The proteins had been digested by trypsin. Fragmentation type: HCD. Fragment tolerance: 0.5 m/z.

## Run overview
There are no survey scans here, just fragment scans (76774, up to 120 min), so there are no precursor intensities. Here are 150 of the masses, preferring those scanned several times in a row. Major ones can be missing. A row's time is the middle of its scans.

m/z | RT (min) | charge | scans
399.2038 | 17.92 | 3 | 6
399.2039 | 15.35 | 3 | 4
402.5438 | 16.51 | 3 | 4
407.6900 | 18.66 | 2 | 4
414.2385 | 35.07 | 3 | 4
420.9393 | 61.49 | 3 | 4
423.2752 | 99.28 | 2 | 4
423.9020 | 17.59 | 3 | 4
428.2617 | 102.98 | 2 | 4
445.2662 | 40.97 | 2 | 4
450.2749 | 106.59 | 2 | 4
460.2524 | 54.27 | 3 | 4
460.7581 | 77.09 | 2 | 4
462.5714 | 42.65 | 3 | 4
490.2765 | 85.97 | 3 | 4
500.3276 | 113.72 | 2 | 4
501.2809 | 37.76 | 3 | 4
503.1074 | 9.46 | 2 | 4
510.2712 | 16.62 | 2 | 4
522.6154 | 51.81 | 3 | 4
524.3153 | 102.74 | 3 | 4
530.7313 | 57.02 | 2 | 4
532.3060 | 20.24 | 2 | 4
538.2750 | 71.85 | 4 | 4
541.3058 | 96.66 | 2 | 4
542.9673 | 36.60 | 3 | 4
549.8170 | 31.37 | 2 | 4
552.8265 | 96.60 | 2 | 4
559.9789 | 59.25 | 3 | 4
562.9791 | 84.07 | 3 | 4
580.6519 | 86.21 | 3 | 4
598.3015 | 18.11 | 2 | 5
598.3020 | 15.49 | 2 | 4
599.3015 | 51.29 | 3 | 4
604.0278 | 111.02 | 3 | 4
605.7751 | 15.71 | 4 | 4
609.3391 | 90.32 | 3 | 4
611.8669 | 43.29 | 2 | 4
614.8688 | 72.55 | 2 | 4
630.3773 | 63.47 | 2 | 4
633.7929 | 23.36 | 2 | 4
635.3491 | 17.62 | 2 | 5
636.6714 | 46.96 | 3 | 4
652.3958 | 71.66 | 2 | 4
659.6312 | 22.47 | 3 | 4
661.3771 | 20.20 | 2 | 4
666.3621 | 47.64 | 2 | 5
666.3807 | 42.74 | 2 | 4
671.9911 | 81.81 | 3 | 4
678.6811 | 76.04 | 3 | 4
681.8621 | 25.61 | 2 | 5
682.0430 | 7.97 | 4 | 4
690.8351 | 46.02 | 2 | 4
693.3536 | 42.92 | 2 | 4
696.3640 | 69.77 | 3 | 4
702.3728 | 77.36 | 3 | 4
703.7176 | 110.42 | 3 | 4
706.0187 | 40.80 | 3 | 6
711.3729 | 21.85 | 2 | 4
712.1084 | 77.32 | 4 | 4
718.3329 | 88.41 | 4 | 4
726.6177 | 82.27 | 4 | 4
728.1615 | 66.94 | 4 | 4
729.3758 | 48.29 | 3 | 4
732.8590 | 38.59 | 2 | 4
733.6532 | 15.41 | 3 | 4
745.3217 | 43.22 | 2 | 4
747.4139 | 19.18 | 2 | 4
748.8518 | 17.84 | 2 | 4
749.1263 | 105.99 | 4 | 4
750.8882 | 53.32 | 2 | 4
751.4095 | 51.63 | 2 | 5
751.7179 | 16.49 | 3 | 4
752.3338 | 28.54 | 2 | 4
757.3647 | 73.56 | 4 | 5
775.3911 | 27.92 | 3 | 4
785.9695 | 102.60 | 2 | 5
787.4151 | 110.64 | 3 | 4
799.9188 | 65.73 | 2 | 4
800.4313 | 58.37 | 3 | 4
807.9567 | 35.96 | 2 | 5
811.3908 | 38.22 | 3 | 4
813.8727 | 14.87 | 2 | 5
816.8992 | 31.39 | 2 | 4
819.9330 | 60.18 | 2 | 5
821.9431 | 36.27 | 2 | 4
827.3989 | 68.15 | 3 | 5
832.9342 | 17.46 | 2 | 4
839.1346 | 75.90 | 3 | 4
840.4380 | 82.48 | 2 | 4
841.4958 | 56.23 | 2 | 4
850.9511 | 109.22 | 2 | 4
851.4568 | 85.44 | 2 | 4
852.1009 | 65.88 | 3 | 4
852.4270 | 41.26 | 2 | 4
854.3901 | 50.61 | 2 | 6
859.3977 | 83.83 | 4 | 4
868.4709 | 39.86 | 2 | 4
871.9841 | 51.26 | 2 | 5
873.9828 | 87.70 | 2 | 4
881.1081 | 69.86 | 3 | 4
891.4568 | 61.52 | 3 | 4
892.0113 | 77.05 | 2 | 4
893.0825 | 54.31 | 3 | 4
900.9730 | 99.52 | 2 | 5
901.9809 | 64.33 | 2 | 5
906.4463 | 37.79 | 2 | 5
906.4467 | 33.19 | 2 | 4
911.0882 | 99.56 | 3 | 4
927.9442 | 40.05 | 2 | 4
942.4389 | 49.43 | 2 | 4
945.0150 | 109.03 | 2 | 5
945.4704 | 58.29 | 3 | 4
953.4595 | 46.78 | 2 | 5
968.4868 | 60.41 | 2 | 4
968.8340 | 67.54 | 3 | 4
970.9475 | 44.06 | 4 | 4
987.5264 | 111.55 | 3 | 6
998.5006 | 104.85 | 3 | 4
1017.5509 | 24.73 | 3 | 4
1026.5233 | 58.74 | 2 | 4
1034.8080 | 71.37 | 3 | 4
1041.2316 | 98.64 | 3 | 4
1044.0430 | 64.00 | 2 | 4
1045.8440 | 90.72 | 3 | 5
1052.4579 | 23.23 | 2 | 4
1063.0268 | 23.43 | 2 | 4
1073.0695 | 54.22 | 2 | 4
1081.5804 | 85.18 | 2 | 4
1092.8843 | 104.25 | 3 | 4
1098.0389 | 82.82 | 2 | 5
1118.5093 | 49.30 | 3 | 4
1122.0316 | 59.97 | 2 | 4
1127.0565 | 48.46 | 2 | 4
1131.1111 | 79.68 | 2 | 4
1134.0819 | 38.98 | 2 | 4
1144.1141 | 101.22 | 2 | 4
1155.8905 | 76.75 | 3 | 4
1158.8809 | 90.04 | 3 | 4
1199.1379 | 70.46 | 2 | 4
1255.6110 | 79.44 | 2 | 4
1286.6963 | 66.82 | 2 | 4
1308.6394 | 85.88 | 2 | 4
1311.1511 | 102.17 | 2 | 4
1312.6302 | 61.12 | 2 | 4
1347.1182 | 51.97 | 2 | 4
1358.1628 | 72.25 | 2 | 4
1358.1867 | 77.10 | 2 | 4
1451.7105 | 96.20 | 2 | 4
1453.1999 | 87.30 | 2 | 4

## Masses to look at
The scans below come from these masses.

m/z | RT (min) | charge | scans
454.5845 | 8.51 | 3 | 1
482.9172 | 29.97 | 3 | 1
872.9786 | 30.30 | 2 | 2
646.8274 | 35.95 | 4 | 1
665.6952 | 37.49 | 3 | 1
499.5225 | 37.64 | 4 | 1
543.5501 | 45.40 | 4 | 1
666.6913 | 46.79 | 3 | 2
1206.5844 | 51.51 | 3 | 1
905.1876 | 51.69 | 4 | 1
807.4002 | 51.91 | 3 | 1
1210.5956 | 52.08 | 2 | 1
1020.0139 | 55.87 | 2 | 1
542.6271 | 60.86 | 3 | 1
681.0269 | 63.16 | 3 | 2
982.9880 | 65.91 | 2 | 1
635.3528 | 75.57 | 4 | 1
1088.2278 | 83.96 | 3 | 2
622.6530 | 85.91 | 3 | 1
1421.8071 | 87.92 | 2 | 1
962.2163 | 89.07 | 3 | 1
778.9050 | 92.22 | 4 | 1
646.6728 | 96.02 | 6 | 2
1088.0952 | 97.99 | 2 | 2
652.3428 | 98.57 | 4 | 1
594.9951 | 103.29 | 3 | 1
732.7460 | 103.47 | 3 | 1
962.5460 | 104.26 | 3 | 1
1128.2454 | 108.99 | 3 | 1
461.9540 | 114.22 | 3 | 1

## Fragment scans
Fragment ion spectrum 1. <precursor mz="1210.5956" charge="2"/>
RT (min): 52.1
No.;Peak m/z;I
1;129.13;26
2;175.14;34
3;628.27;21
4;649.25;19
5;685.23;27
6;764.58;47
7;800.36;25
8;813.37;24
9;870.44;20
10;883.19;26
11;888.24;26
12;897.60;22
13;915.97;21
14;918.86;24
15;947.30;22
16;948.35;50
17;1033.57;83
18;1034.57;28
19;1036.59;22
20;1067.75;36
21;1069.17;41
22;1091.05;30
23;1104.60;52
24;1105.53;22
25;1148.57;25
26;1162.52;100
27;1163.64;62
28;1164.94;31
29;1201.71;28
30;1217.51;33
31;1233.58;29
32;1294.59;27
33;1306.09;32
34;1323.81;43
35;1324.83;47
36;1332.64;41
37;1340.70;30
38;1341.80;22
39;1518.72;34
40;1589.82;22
Putative peptide: GLGAAEFGGAAGEVEAPGETFAQRK, probability 0.90
Annotation: y1-H2O at 129.13, b7-H2O at 628.27, y5 at 649.25, b8-H2O at 685.23, b10-H2O at 813.37, y18++ at 888.24, y9 at 1033.57, y9 13C at 1034.57, y10 at 1104.60, y10 13C at 1105.53, precursor-H2O++ at 1201.71, y11 at 1233.58, y12 at 1332.64, y14 at 1518.72, y15 at 1589.82

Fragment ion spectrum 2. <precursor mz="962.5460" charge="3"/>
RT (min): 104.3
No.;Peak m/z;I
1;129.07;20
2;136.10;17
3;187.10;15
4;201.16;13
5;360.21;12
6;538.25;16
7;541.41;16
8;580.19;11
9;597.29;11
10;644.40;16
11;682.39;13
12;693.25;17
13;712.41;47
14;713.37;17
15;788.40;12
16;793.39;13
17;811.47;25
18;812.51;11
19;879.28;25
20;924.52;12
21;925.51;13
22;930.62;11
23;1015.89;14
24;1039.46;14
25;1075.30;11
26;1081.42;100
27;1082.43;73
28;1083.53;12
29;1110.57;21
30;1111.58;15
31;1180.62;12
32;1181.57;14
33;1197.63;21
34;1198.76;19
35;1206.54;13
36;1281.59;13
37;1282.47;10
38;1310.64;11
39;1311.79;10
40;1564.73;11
Putative peptide: AIQQQIENPLAQQILSGELVPGK[+43.0058]VIR, probability 0.40
Annotation: y4-NH3 or a5 at 541.41, y5-H2O at 597.29, b6 at 682.39, y6 at 712.41, y6 13C at 713.37, b14++ at 788.40, b7-H2O or y7-H2O at 793.39, y7 or b7 at 811.47, y8 at 924.52, b8 at 925.51, y10 at 1110.57, y10 13C at 1111.58, y11-NH3 at 1180.62, y11 at 1197.63, y11 13C at 1198.76, b11 at 1206.54, y12 at 1310.64, y12 13C at 1311.79

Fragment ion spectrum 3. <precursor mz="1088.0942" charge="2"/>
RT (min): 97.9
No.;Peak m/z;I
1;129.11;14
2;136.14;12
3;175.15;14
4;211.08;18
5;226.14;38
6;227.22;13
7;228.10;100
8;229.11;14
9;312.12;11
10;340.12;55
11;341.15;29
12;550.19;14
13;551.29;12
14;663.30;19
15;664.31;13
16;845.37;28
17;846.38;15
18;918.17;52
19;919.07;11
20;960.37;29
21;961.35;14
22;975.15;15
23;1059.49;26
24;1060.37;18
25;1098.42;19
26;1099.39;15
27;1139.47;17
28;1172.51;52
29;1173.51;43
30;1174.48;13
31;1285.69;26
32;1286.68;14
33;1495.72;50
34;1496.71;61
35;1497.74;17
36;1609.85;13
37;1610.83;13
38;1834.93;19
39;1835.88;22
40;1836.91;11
Putative peptide: VQIPQNPLILVDGSSYLYR, probability 0.99
Annotation: immonium Y at 136.14, y1 at 175.15, b2-NH3 at 211.08, b2 at 228.10, b3 at 341.15, b6-NH3 at 663.30, y7 at 845.37, y7 13C at 846.38, y16++ at 918.17, y8 at 960.37, y8 13C at 961.35, y9 at 1059.49, y9 13C at 1060.37, y10 at 1172.51, y10 13C at 1173.51, y11 at 1285.69, y11 13C at 1286.68, y13 at 1495.72, y14 at 1609.85, y14 13C at 1610.83, y16 at 1834.93, y16 13C at 1835.88

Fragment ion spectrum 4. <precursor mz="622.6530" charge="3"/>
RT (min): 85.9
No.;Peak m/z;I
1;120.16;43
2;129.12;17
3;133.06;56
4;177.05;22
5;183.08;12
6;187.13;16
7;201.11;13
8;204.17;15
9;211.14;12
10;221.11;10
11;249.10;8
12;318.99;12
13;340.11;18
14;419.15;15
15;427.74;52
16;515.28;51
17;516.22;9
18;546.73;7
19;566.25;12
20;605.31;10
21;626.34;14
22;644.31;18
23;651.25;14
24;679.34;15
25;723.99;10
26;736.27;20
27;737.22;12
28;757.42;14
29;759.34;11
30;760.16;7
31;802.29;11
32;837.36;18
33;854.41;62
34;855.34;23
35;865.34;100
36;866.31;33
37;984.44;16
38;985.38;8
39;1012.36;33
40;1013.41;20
Putative peptide: STETM[+15.9949]IGEMINLGLKGR, probability 0.90
Annotation: b6++ at 340.11, b4 at 419.15, b5 at 566.25, y6-NH3 at 626.34, a6 or y12++ at 651.25, b6 at 679.34, b7 at 736.27, y7 at 757.42, b16-H2O++ or a8 at 837.36, b8 at 865.34, b8 13C at 866.31

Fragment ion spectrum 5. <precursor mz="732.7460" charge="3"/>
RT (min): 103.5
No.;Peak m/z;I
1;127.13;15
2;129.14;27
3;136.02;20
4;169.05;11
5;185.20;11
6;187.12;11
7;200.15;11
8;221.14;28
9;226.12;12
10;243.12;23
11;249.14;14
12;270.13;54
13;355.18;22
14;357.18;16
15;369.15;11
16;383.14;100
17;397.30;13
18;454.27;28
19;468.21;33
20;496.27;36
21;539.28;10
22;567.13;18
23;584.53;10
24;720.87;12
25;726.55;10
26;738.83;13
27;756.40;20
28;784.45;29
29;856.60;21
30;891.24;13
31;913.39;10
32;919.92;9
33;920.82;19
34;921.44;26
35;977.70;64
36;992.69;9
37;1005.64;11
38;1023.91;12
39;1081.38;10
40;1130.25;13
Putative peptide: AK[+43.0058]LESLVEDLVNRSIEPLK, probability 0.25 / [+43.0058]-AKLESLVEDLVNRSIEPLK, probability 0.10
Annotation, taking the likeliest candidate: y1-H2O at 129.14, b2-NH3 at 226.12, b2 or b4++ at 243.12, y3 at 357.18, b4-NH3 or y4-H2O at 468.21, b7 at 784.45, b8 at 913.39, y16++ at 921.44, y17++ at 977.70

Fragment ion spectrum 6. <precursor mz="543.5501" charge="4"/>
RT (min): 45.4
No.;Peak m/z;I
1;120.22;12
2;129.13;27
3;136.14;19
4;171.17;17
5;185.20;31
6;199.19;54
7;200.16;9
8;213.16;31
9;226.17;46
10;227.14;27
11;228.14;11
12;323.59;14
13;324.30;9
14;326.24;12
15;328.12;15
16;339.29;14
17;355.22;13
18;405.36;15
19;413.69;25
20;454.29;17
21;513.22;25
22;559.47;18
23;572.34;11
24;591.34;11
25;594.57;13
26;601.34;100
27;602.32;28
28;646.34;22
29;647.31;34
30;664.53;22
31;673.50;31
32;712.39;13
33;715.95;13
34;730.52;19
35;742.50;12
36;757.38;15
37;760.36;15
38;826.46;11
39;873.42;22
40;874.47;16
Putative peptide: IIQVHVKIPDDSPQPKLDE, probability 0.90
Annotation: a2 at 199.19, b3 at 355.22, y7++ at 413.69, b4 at 454.29, y10++ or b10++ at 572.34, b5 at 591.34, y5 at 601.34, y5 13C at 602.32, b12-H2O++ at 664.53, b12++ at 673.50, y6-NH3 at 712.39, y7 at 826.46

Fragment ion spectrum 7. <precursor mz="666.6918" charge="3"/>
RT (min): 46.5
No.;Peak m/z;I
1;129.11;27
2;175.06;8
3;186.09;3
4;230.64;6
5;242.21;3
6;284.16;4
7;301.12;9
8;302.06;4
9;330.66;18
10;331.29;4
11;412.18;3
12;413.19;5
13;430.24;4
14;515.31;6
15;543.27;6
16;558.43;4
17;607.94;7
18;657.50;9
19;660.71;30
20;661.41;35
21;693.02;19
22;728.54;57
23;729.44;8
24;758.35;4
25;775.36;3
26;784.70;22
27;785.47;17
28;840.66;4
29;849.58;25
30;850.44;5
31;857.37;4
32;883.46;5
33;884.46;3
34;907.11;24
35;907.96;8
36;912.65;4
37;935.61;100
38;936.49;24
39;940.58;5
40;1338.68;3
Putative peptide: KGDEIAAVVLQVDAERER, probability 0.99
Annotation: y1 at 175.06, b2 at 186.09, y3++ at 230.64, b3-NH3 at 284.16, b3 at 301.12, y5++ at 330.66, b4-H2O at 412.18, b4-NH3 at 413.19, b4 at 430.24, a5 at 515.31, b5 at 543.27, y9++ at 558.43, y10++ at 607.94, y11++ at 657.50, precursor-H2O+++ at 660.71, y12++ at 693.02, y13++ at 728.54, y6-NH3 at 758.35, y6 at 775.36, y14++ at 784.70, y15-H2O++ at 840.66, y15++ at 849.58, y7-NH3 at 857.37, b9 at 883.46, b9 13C at 884.46, y16++ at 907.11, b17++ at 912.65, y17++ at 935.61, b13 at 1338.68

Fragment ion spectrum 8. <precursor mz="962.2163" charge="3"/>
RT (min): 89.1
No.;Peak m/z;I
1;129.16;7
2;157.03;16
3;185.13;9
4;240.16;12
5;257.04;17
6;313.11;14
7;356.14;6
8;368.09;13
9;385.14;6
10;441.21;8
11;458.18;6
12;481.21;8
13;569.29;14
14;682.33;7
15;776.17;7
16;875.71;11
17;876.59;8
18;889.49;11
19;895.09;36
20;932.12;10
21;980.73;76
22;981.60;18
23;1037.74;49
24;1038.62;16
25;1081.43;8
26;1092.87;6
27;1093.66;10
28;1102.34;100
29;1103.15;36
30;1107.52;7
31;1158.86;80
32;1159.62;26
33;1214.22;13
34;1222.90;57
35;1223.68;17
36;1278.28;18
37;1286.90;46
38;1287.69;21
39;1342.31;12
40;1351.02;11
Putative peptide: unidentified

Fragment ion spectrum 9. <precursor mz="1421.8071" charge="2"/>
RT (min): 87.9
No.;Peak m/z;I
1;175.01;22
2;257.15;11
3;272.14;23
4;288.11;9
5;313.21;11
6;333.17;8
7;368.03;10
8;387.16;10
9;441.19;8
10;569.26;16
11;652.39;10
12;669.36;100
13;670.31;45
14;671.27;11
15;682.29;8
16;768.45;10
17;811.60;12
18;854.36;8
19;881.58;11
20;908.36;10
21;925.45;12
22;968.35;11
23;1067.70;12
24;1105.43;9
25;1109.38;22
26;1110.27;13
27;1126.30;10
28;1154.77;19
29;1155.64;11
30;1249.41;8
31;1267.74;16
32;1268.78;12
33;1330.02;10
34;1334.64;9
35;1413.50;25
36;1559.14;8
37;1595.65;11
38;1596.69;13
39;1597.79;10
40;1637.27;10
Putative peptide: AIQQQIENPLAQQILSGELVPGKVIR, probability 0.99
Annotation: y1 at 175.01, y2 at 288.11, b3 at 313.21, y3 at 387.16, b4 at 441.19, b5 at 569.26, y6-NH3 at 652.39, y6 at 669.36, y6 13C at 670.31, b6 at 682.29, y7 at 768.45, b7 at 811.60, y16++ at 854.36, y8 at 881.58, b8-NH3 at 908.36, b8 at 925.45, y10 at 1067.70, y11 at 1154.77, y11 13C at 1155.64, y12 at 1267.74, y12 13C at 1268.78, y24++ at 1330.02, b12 at 1334.64

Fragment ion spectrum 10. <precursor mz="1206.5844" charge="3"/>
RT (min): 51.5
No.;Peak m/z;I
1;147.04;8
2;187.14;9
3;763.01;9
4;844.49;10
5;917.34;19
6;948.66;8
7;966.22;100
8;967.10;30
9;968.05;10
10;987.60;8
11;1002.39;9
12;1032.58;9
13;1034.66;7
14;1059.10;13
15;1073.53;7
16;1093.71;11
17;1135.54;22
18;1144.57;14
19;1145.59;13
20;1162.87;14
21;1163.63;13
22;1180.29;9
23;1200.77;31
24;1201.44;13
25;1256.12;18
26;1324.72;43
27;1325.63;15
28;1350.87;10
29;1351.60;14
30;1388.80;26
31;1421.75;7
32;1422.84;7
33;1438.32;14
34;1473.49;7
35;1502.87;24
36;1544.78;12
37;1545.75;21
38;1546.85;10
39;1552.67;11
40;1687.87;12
Putative peptide: TLNDAVEVKHADNTLTFGPRDGYADGWAQAGTAR, probability 0.90
Annotation: a2 at 187.14, y9 at 917.34, y18++ at 948.66, y28+++ at 1002.39, y10 at 1032.58, y30+++ at 1059.10, y32+++ at 1135.54, y22++ at 1162.87, precursor-H2O+++ at 1200.77, y24++ at 1256.12, y25++ at 1324.72, b25++ at 1351.60, y26++ at 1388.80, y14-NH3 at 1421.75, y14-NH3 13C at 1422.84, y27++ at 1438.32, y28++ at 1502.87, y29++ at 1552.67

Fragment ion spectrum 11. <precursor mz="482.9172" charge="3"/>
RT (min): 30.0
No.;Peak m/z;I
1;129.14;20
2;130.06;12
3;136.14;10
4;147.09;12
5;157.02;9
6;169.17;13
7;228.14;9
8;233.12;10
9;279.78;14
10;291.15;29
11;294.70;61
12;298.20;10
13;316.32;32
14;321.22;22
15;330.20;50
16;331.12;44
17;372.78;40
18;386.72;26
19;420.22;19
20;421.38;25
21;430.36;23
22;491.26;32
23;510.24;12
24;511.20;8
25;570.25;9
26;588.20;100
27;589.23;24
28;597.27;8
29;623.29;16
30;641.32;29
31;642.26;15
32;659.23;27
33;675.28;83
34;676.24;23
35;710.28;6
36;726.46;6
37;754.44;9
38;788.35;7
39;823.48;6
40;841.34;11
Putative peptide: [+43.0058]-MRLNTLSPAEGSK, probability 0.75
Annotation: y1-H2O at 129.14, y1 at 147.09, b4++ at 279.78, y3 at 291.15, y6++ at 294.70, b5++ at 330.20, b6++ at 386.72, y4 at 420.22, b7-H2O++ at 421.38, b7++ at 430.36, y5 at 491.26, y6 at 588.20, y6 13C at 589.23, b5-H2O at 641.32, b5 at 659.23, y7 at 675.28, y7 13C at 676.24, y8 at 788.35

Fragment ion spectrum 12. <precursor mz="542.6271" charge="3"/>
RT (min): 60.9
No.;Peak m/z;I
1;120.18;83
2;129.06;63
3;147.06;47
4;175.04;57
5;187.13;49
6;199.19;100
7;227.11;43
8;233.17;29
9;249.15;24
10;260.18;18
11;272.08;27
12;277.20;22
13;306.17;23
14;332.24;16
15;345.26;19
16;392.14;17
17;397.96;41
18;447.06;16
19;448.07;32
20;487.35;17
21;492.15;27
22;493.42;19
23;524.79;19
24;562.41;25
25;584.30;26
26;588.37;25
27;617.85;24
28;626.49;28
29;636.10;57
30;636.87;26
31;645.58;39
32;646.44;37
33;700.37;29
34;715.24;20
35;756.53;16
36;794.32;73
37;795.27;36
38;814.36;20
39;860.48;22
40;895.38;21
Putative peptide: ILFEN[+0.9840]LTPLHANSR, probability 0.95
Annotation: immonium F at 120.18, y1 at 175.04, a2 at 199.19, b2 at 227.11, y7++ at 397.96, y4 at 447.06, y8++ at 448.07, y10++ at 562.41, y5 at 584.30, y12++ at 700.37, y7 at 794.32, y7 13C at 795.27, b7-H2O at 814.36, y8 at 895.38

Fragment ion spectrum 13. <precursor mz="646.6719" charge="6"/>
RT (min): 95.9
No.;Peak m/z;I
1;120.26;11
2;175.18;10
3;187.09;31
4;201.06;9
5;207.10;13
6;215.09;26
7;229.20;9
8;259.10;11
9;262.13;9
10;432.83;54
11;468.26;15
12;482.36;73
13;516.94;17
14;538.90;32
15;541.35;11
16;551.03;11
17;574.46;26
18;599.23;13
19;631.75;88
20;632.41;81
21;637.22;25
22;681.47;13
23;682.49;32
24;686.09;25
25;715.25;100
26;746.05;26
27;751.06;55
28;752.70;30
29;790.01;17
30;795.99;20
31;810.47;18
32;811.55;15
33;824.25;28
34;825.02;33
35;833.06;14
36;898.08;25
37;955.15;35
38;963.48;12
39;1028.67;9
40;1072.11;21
Putative peptide: SGLRHAIEVLADVEEISFNFFHSEDVVRHPVVAR, probability 0.99
Annotation: immonium F at 120.26, y1 at 175.18, y2-NH3 at 229.20, b8++ at 432.83, b9++ at 482.36, y9++ at 516.94, b10++ at 538.90, y5 at 541.35, b11++ or y10++ at 574.46, b12++ at 631.75, b13++ at 681.47, y12++ at 682.49, y17+++ at 686.09, y18+++ at 715.25, b14++ at 746.05, y13++ at 751.06, y20+++ at 795.99, b15++ at 810.47, y15++ at 898.08, y16++ at 955.15, b9 at 963.48, y17++ at 1028.67, y18++ at 1072.11

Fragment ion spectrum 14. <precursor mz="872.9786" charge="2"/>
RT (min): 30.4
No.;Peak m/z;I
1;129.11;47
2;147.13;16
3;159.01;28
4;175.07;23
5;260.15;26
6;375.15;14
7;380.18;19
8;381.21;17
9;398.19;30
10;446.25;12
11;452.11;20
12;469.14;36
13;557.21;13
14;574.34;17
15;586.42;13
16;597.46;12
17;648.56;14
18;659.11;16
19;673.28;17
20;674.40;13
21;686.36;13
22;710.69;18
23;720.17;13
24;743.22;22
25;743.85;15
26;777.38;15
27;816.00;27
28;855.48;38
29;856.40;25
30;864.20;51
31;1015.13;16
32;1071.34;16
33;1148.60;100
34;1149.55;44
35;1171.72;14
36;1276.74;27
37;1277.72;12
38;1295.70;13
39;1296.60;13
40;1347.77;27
Putative peptide: NPWAKPLHQVQADLK, probability 0.99
Annotation: y1-H2O at 129.11, y1 at 147.13, immonium W at 159.01, y2 at 260.15, y3 at 375.15, b3-H2O at 380.18, b3 at 398.19, y4 at 446.25, b4-NH3 at 452.11, b4 at 469.14, y5-NH3 at 557.21, y5 at 574.34, b10++ at 586.42, b5 at 597.46, y6 at 673.28, y14++ at 816.00, precursor-H2O++ at 864.20, y10 at 1148.60, y10 13C at 1149.55, b10 at 1171.72, y11 at 1276.74, y11 13C at 1277.72, y12 at 1347.77

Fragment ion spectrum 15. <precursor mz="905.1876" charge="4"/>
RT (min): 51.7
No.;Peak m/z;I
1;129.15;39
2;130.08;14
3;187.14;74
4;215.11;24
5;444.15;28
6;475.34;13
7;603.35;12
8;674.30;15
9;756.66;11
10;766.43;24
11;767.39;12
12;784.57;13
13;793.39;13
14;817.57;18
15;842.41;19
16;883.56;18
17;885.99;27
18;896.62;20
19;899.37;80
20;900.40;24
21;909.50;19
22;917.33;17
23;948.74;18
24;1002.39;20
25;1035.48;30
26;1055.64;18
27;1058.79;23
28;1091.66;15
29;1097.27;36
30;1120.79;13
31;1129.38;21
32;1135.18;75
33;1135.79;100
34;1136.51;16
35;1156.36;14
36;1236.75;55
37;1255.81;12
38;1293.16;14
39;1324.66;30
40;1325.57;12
The same neutral mass as scan 10, at another charge and at about the same time. Recurring here: scan 10's y9, y18++, y25++, y28+++ and y32+++.
Putative peptide: TLNDAVEVKHADNTLTFGPRDGYADGWAQAGTAR, probability 0.99
Annotation: a2 at 187.14, b2 at 215.11, b4 at 444.15, y5 at 475.34, y6 at 603.35, y7 at 674.30, b8 at 842.41, y25+++ at 883.56, y9-H2O at 899.37, y9-H2O 13C at 900.40, y9 at 917.33, y18++ at 948.74, y28+++ at 1002.39, y29+++ at 1035.48, y20++ at 1055.64, y31+++ or y21-H2O++ at 1097.27, y32+++ at 1135.18, y25++ at 1324.66

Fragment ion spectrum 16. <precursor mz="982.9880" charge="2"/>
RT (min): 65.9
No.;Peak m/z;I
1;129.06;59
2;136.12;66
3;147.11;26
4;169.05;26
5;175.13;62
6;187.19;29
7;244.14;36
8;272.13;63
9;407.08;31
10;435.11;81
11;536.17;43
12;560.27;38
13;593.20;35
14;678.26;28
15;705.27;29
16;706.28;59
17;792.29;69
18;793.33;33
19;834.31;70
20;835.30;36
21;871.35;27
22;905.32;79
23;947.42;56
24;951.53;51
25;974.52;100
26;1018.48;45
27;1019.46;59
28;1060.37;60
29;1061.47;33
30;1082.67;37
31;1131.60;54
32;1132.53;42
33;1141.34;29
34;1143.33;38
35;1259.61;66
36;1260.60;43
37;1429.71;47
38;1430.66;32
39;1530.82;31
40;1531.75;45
Putative peptide: [-17.0265]-QGEHTGIQLILSGEESQR, probability 0.99
Annotation: b2 at 169.05, y1 at 175.13, a4 at 407.08, b4 at 435.11, b5 at 536.17, b6 at 593.20, a7 at 678.26, y6 at 705.27, b7 at 706.28, y7 at 792.29, y7 13C at 793.33, b8 at 834.31, b8 13C at 835.30, y8 at 905.32, b9 at 947.42, y9 at 1018.48, b10 at 1060.37, b10 13C at 1061.47, y10 at 1131.60, y10 13C at 1132.53, y11 at 1259.61, y13 at 1429.71, y13 13C at 1430.66, y14 at 1530.82

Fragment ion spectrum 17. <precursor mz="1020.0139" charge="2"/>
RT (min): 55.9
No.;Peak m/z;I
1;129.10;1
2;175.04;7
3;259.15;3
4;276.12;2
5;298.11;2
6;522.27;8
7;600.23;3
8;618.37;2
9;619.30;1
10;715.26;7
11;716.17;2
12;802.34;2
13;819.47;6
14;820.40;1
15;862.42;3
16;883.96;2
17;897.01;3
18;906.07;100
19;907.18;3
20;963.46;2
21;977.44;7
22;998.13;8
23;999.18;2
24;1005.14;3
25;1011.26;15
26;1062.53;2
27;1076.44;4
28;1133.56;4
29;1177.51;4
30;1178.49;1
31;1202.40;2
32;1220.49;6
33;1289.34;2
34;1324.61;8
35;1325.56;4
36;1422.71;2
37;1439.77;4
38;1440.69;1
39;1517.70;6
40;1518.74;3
Putative peptide: IDSQRDFTVASPAEFVTR, probability 0.99
Annotation: y1 at 175.04, y2-NH3 at 259.15, y2 at 276.12, b3-H2O at 298.11, y4 at 522.27, b5 at 600.23, b6 at 715.26, b6 13C at 716.17, y7-NH3 at 802.34, y7 at 819.47, y7 13C at 820.40, y16-H2O++ at 897.01, y16++ at 906.07, y9 at 977.44, precursor-H2O++ at 1011.26, b9 at 1062.53, y10 at 1076.44, b10 at 1133.56, y11 at 1177.51, y11 13C at 1178.49, b11 at 1220.49, y12 at 1324.61, y12 13C at 1325.56, y13-NH3 at 1422.71, y13 at 1439.77, y13 13C at 1440.69, b14 at 1517.70, b14 13C at 1518.74

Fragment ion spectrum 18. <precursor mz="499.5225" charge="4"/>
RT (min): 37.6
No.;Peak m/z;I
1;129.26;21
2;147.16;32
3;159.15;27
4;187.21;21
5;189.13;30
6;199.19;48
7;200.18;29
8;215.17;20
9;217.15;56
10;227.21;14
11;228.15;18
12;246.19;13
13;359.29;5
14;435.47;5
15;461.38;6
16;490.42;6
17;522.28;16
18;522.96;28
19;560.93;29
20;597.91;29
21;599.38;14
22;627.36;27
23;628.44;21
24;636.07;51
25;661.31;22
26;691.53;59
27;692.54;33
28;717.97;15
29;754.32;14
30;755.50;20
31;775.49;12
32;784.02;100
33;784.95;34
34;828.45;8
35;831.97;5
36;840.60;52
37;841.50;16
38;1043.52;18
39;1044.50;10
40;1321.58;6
Putative peptide: VSELGQGAHVEREIMLVK, probability 0.99
Annotation: y1 at 147.16, a2 at 159.15, b2 at 187.21, b4++ at 215.17, y2-H2O at 228.15, y2 at 246.19, y3 at 359.29, y12+++ at 461.38, y4 at 490.42, y14+++ at 522.96, y15+++ at 560.93, y10++ at 627.36, y12++ at 691.53, y13++ at 755.50, y14++ at 784.02, y15++ at 840.60

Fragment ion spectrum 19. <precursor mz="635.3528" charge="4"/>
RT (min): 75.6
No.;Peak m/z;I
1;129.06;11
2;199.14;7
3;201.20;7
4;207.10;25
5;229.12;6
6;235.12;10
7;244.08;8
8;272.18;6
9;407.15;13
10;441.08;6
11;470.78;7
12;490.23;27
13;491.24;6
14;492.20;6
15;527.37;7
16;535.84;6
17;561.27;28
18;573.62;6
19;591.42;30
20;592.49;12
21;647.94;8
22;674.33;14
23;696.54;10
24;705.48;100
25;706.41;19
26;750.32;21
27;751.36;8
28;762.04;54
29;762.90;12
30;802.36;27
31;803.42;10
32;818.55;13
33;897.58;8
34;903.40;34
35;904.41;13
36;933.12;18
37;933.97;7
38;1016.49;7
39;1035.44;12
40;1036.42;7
Putative peptide: KN[+0.9840]GLRVTPADQIDIITGALAGTANK, probability 0.85 / KNGLRVTPADQ[+0.9840]IDIITGALAGTANK, probability 0.05
Annotation, taking the likeliest candidate: y1-H2O at 129.06, y5 at 490.23, y5 13C at 491.24, b10++ at 527.37, y6 at 561.27, b11++ at 591.42, b12++ at 647.94, y7 at 674.33, b13-H2O++ at 696.54, b13++ at 705.48, b14++ at 762.04, y9 at 802.36, y9 13C at 803.42, b15++ at 818.55, b17++ at 897.58, y10 at 903.40, y10 13C at 904.41, b18++ at 933.12, y11 at 1016.49, b10-H2O at 1035.44

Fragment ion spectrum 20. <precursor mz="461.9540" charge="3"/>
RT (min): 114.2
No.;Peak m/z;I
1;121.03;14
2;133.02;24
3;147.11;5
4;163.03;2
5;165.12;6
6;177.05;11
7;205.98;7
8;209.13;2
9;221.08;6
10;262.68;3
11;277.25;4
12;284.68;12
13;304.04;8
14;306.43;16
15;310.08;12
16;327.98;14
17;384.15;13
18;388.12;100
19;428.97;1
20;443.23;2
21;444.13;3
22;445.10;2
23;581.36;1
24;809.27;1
Putative peptide: NIRLLRTELQK, probability 0.85
Annotation: y1 at 147.11, y5++ at 310.08, b3 at 384.15, y3 at 388.12, y7++ at 444.13

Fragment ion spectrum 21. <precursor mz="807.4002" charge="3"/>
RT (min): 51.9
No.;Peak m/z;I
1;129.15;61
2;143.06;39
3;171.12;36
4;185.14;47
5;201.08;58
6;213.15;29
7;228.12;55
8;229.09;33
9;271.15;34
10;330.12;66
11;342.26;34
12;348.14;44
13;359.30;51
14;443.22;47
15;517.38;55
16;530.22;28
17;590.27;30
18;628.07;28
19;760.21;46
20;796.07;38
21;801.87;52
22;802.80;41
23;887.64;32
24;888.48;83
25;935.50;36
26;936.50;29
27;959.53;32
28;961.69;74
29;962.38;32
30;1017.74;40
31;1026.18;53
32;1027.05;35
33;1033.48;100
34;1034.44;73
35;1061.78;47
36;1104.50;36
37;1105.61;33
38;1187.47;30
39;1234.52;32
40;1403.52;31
Putative peptide: GLGAAEFGGAAGEVEAPGETFAQRK, probability 0.99
Annotation: y1-H2O at 129.15, a2 at 143.06, b2 at 171.12, b3 at 228.12, y9++ at 517.38, y15+++ at 530.22, b9 or y14++ at 760.21, y18++ at 887.64, y19++ at 961.69, y20++ at 1026.18, y9 at 1033.48, y9 13C at 1034.44, y21++ at 1061.78, y10 at 1104.50, b14 at 1187.47

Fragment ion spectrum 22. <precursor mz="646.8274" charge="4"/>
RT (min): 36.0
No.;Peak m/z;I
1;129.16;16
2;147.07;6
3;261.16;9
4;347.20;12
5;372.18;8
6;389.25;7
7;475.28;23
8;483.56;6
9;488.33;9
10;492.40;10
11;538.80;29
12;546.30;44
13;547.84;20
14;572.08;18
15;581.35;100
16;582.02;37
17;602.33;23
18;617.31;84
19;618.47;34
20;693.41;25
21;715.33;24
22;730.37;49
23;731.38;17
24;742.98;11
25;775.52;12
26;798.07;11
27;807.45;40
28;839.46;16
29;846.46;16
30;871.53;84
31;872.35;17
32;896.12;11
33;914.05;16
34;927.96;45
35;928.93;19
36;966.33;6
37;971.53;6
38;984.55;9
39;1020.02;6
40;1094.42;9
Putative peptide: TM[+15.9949]QRDDVTREHVEQILAAQATR, probability 0.90
Annotation: y3 at 347.20, y4 at 475.28, b13+++ at 538.80, y5 at 546.30, b14+++ at 581.35, y6 at 617.31, y6 13C at 618.47, b11++ at 693.41, y7 at 730.37, y7 13C at 731.38, b12++ at 742.98, b13++ at 807.45, b14++ at 871.53, b15++ at 927.96, y9 at 971.53, b16++ at 984.55, b17++ at 1020.02

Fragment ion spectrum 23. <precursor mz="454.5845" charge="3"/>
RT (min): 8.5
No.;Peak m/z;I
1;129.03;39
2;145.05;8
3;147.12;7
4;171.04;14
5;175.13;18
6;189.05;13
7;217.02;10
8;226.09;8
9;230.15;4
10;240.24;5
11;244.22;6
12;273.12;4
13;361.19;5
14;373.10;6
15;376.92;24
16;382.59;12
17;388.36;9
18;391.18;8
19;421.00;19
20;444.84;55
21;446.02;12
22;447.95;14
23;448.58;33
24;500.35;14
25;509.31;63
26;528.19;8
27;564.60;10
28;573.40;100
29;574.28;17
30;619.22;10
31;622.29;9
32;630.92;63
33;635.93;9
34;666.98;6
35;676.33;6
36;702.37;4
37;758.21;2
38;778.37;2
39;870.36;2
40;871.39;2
Putative peptide: TDKEIRETLTR, probability 0.99
Annotation: y1 at 175.13, a2 at 189.05, b2 at 217.02, y9+++ at 382.59, y6++ at 388.36, y10+++ at 421.00, y7++ at 444.84, precursor-H2O+++ at 448.58, y8-H2O++ at 500.35, y8++ at 509.31, y9++ at 573.40, y5 at 619.22, y10-NH3++ or y10-H2O++ at 622.29, y10++ at 630.92

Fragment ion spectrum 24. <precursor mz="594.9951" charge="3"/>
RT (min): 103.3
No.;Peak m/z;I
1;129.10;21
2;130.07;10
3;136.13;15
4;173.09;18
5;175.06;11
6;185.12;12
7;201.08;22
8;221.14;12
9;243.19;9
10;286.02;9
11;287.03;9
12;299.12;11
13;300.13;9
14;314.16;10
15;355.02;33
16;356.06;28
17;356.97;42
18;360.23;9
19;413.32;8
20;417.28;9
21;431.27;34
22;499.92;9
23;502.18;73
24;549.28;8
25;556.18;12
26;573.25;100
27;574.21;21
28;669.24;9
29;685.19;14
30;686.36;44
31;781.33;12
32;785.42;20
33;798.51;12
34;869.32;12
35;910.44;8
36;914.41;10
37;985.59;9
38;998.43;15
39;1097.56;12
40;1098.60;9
Putative peptide: AELEAK[+43.0058]LAEVLAAANAR, probability 0.75
Annotation: a2 at 173.09, y1 at 175.06, b2 at 201.08, b3 at 314.16, y3 at 360.23, y4 at 431.27, b9++ at 499.92, y5 at 502.18, b10++ at 549.28, y6-NH3 at 556.18, y6 at 573.25, y6 13C at 574.21, y7-NH3 at 669.24, b6 at 685.19, y7 at 686.36, b7-NH3 at 781.33, y8 at 785.42, b7 at 798.51, b8 at 869.32, y9 at 914.41, y10 at 985.59, b9 at 998.43, b10 at 1097.56

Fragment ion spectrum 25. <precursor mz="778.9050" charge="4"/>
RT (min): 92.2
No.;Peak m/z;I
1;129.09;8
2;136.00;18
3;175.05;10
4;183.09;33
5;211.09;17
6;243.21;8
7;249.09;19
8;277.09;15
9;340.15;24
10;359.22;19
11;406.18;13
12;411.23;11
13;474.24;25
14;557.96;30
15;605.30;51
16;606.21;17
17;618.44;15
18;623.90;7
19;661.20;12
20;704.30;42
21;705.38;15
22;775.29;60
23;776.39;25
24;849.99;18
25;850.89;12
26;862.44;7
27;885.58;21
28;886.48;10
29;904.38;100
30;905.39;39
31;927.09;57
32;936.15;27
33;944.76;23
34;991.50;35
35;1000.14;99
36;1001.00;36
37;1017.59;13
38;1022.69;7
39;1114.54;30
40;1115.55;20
Putative peptide: YLELAAQDKSIHTIDATQPLEAVMDAIR, probability 0.99
Annotation: immonium Y at 136.00, y1 at 175.05, a2 at 249.09, b2 at 277.09, y3 at 359.22, b3 at 406.18, y4 at 474.24, y10++ at 557.96, y5 at 605.30, y5 13C at 606.21, b6 or b18-H2O+++ at 661.20, y6 at 704.30, y6 13C at 705.38, y7 at 775.29, y7 13C at 776.39, b15++ at 849.99, b16++ at 885.58, y8 or b8 at 904.38, b17-H2O++ at 927.09, b17++ at 936.15, b18-H2O++ or b18-NH3++ at 991.50, b18++ at 1000.14, y9 at 1017.59, y10 at 1114.54, y10 13C at 1115.55

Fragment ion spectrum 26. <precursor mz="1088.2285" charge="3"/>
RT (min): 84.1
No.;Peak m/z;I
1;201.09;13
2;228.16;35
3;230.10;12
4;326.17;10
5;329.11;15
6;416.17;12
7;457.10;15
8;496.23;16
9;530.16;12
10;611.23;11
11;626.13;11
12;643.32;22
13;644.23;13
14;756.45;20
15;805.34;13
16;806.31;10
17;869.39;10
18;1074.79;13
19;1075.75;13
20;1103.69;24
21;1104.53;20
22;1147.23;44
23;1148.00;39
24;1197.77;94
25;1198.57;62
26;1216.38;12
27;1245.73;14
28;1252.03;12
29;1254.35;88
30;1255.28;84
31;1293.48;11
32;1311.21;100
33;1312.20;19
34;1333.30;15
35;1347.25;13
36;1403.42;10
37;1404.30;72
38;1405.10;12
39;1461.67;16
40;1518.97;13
Putative peptide: no confident match

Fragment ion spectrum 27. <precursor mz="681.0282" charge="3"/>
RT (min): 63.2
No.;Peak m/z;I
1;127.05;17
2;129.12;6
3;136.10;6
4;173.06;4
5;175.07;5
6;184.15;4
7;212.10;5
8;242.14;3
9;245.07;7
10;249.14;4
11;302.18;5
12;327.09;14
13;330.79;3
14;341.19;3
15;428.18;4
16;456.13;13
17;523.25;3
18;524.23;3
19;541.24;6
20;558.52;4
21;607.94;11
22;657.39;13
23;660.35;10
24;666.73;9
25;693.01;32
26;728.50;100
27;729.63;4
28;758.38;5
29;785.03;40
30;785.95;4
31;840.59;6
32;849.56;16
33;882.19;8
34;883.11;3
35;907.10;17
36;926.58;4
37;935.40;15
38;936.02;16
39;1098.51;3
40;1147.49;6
Relative to scan 7, this peptide measures about 43.01 Da heavier. The peaks in common include that scan's y5++, y9++, y10++, y12++, y14++, y15++, y16++ and y17++. Moved by the same mass: that scan's b9 to 926.58.
Putative peptide: [+43.0058]-KGDEIAAVVLQVDAERER, probability 0.75 / K[+43.0058]GDEIAAVVLQVDAERER, probability 0.15
Annotation, taking the likeliest candidate: y1 at 175.07, b2-NH3 at 212.10, b3-NH3 at 327.09, y5++ at 330.79, b4-NH3 at 456.13, y9++ at 558.52, y10++ at 607.94, b6 or y11++ at 657.39, y5 at 660.35, y12++ at 693.01, y13++ or b7 at 728.50, y6-NH3 at 758.38, y14++ at 785.03, y15-H2O++ at 840.59, y15++ at 849.56, y16++ at 907.10, b9 at 926.58, y17++ at 935.40

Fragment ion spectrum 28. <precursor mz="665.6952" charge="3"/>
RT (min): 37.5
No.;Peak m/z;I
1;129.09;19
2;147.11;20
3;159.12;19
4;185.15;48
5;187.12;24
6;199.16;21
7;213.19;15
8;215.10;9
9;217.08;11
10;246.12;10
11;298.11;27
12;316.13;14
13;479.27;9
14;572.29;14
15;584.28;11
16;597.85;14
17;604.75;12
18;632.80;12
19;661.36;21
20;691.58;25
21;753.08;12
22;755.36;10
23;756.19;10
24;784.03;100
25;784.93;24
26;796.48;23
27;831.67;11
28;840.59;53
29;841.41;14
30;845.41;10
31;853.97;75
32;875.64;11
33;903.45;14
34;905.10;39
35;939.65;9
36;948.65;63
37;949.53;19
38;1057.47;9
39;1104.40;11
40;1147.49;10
Same neutral mass as scan 18, at another charge and at about the same time. The peaks in common include that scan's b2, y1, y2, y12++, y13++, y14++ and y15++.
Putative peptide: VSELGQGAHVEREIMLVK, probability 0.99
Annotation: y1-H2O at 129.09, y1 at 147.11, a2 at 159.12, b2 at 187.12, y2 at 246.12, b3-H2O at 298.11, b3 at 316.13, b16+++ at 584.28, b12++ or y17+++ at 632.80, y12++ at 691.58, y13++ at 755.36, y14++ at 784.03, y15-H2O++ at 831.67, y15++ at 840.59, b16++ at 875.64, y16++ at 905.10, y17-H2O++ at 939.65, y17++ at 948.65

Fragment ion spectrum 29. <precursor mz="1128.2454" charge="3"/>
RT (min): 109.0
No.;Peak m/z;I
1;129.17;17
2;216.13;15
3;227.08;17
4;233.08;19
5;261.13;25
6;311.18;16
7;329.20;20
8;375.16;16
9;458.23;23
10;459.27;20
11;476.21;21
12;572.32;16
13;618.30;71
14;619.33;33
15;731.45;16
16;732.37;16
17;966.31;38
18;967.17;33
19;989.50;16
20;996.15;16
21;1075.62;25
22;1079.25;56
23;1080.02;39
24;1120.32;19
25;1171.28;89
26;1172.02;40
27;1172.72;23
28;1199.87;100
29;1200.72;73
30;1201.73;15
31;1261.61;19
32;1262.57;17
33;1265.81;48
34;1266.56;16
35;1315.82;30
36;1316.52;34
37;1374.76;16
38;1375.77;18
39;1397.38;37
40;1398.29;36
Putative peptide: FLNTLYTMGPSPEPNMTILWSEKLPLNFK with an M+1 precursor, probability 0.60 / FLNTLYTMGPSPEPN[+0.9840]MTILWSEKLPLNFK, probability 0.20
Annotation, taking the likeliest candidate: a2 at 233.08, b2 at 261.13, b3 at 375.16, b4-H2O at 458.23, b4 at 476.21, b5-NH3 at 572.32, y5 at 618.30, y5 13C at 619.33, y6 at 731.45, y16++ at 966.31, y9 at 1075.62, y18++ at 1079.25, y20++ at 1171.28, y21++ at 1199.87, y10 at 1261.61, y10 13C at 1262.57, y23++ at 1315.82, y11 at 1374.76, y24++ at 1397.38

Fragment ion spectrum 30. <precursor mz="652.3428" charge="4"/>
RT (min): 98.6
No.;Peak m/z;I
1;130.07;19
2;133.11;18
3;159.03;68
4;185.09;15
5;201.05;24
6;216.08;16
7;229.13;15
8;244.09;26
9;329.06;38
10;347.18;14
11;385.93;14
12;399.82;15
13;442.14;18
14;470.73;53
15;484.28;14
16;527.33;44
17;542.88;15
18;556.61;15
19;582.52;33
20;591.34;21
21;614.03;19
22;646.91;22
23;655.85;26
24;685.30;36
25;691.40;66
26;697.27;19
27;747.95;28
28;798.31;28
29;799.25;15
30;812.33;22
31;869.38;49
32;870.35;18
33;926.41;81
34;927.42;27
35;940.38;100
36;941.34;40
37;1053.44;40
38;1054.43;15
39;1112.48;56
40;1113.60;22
Putative peptide: TDRIQALAGWIAEQIGADVNHATR, probability 0.99
Annotation: immonium W at 159.03, b4++ at 244.09, y3-H2O at 329.06, y3 at 347.18, b7++ at 399.82, y8++ at 442.14, y9++ at 470.73, y4 at 484.28, y10++ at 527.33, b10++ at 556.61, y11++ at 591.34, y12-H2O++ at 646.91, y12++ at 655.85, b6 at 685.30, y13++ at 691.40, y6 at 697.27, y14++ at 747.95, b7 at 798.31, b7 13C at 799.25, y7 at 812.33, b8 or y16++ at 869.38, b9 at 926.41, b9 13C at 927.42, y9 at 940.38, y9 13C at 941.34, y10 at 1053.44, y10 13C at 1054.43, b10 at 1112.48, b10 13C at 1113.60

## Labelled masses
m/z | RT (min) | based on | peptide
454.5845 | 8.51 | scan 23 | TDKEIRETLTR
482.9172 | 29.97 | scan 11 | [+43.0058]-MRLNTLSPAEGSK (uncertain)
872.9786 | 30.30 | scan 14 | NPWAKPLHQVQADLK
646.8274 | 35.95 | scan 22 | TM[+15.9949]QRDDVTREHVEQILAAQATR
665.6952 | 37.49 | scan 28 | VSELGQGAHVEREIMLVK
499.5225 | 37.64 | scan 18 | VSELGQGAHVEREIMLVK
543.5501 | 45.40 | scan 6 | IIQVHVKIPDDSPQPKLDE
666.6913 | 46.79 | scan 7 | KGDEIAAVVLQVDAERER
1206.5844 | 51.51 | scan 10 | TLNDAVEVKHADNTLTFGPRDGYADGWAQAGTAR
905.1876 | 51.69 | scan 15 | TLNDAVEVKHADNTLTFGPRDGYADGWAQAGTAR
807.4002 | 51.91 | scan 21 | GLGAAEFGGAAGEVEAPGETFAQRK
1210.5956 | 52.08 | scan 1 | GLGAAEFGGAAGEVEAPGETFAQRK
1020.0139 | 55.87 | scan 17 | IDSQRDFTVASPAEFVTR
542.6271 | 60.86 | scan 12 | ILFEN[+0.9840]LTPLHANSR
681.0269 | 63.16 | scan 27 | [+43.0058]-KGDEIAAVVLQVDAERER (site uncertain)
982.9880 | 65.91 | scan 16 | [-17.0265]-QGEHTGIQLILSGEESQR
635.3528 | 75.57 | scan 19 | KN[+0.9840]GLRVTPADQIDIITGALAGTANK (site uncertain)
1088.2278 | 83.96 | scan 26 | unknown
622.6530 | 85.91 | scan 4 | STETM[+15.9949]IGEMINLGLKGR
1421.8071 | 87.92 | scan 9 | AIQQQIENPLAQQILSGELVPGKVIR
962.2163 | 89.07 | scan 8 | unknown
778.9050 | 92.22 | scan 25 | YLELAAQDKSIHTIDATQPLEAVMDAIR
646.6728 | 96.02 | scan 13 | SGLRHAIEVLADVEEISFNFFHSEDVVRHPVVAR
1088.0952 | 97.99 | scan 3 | VQIPQNPLILVDGSSYLYR
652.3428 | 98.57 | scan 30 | TDRIQALAGWIAEQIGADVNHATR
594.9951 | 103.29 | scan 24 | AELEAK[+43.0058]LAEVLAAANAR (uncertain)
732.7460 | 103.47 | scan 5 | AK[+43.0058]LESLVEDLVNRSIEPLK (only a guess)
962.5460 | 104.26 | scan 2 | AIQQQIENPLAQQILSGELVPGK[+43.0058]VIR (only a guess)
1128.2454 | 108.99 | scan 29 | FLNTLYTMGPSPEPNMTILWSEKLPLNFK with an M+1 precursor (uncertain)
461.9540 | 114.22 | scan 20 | NIRLLRTELQK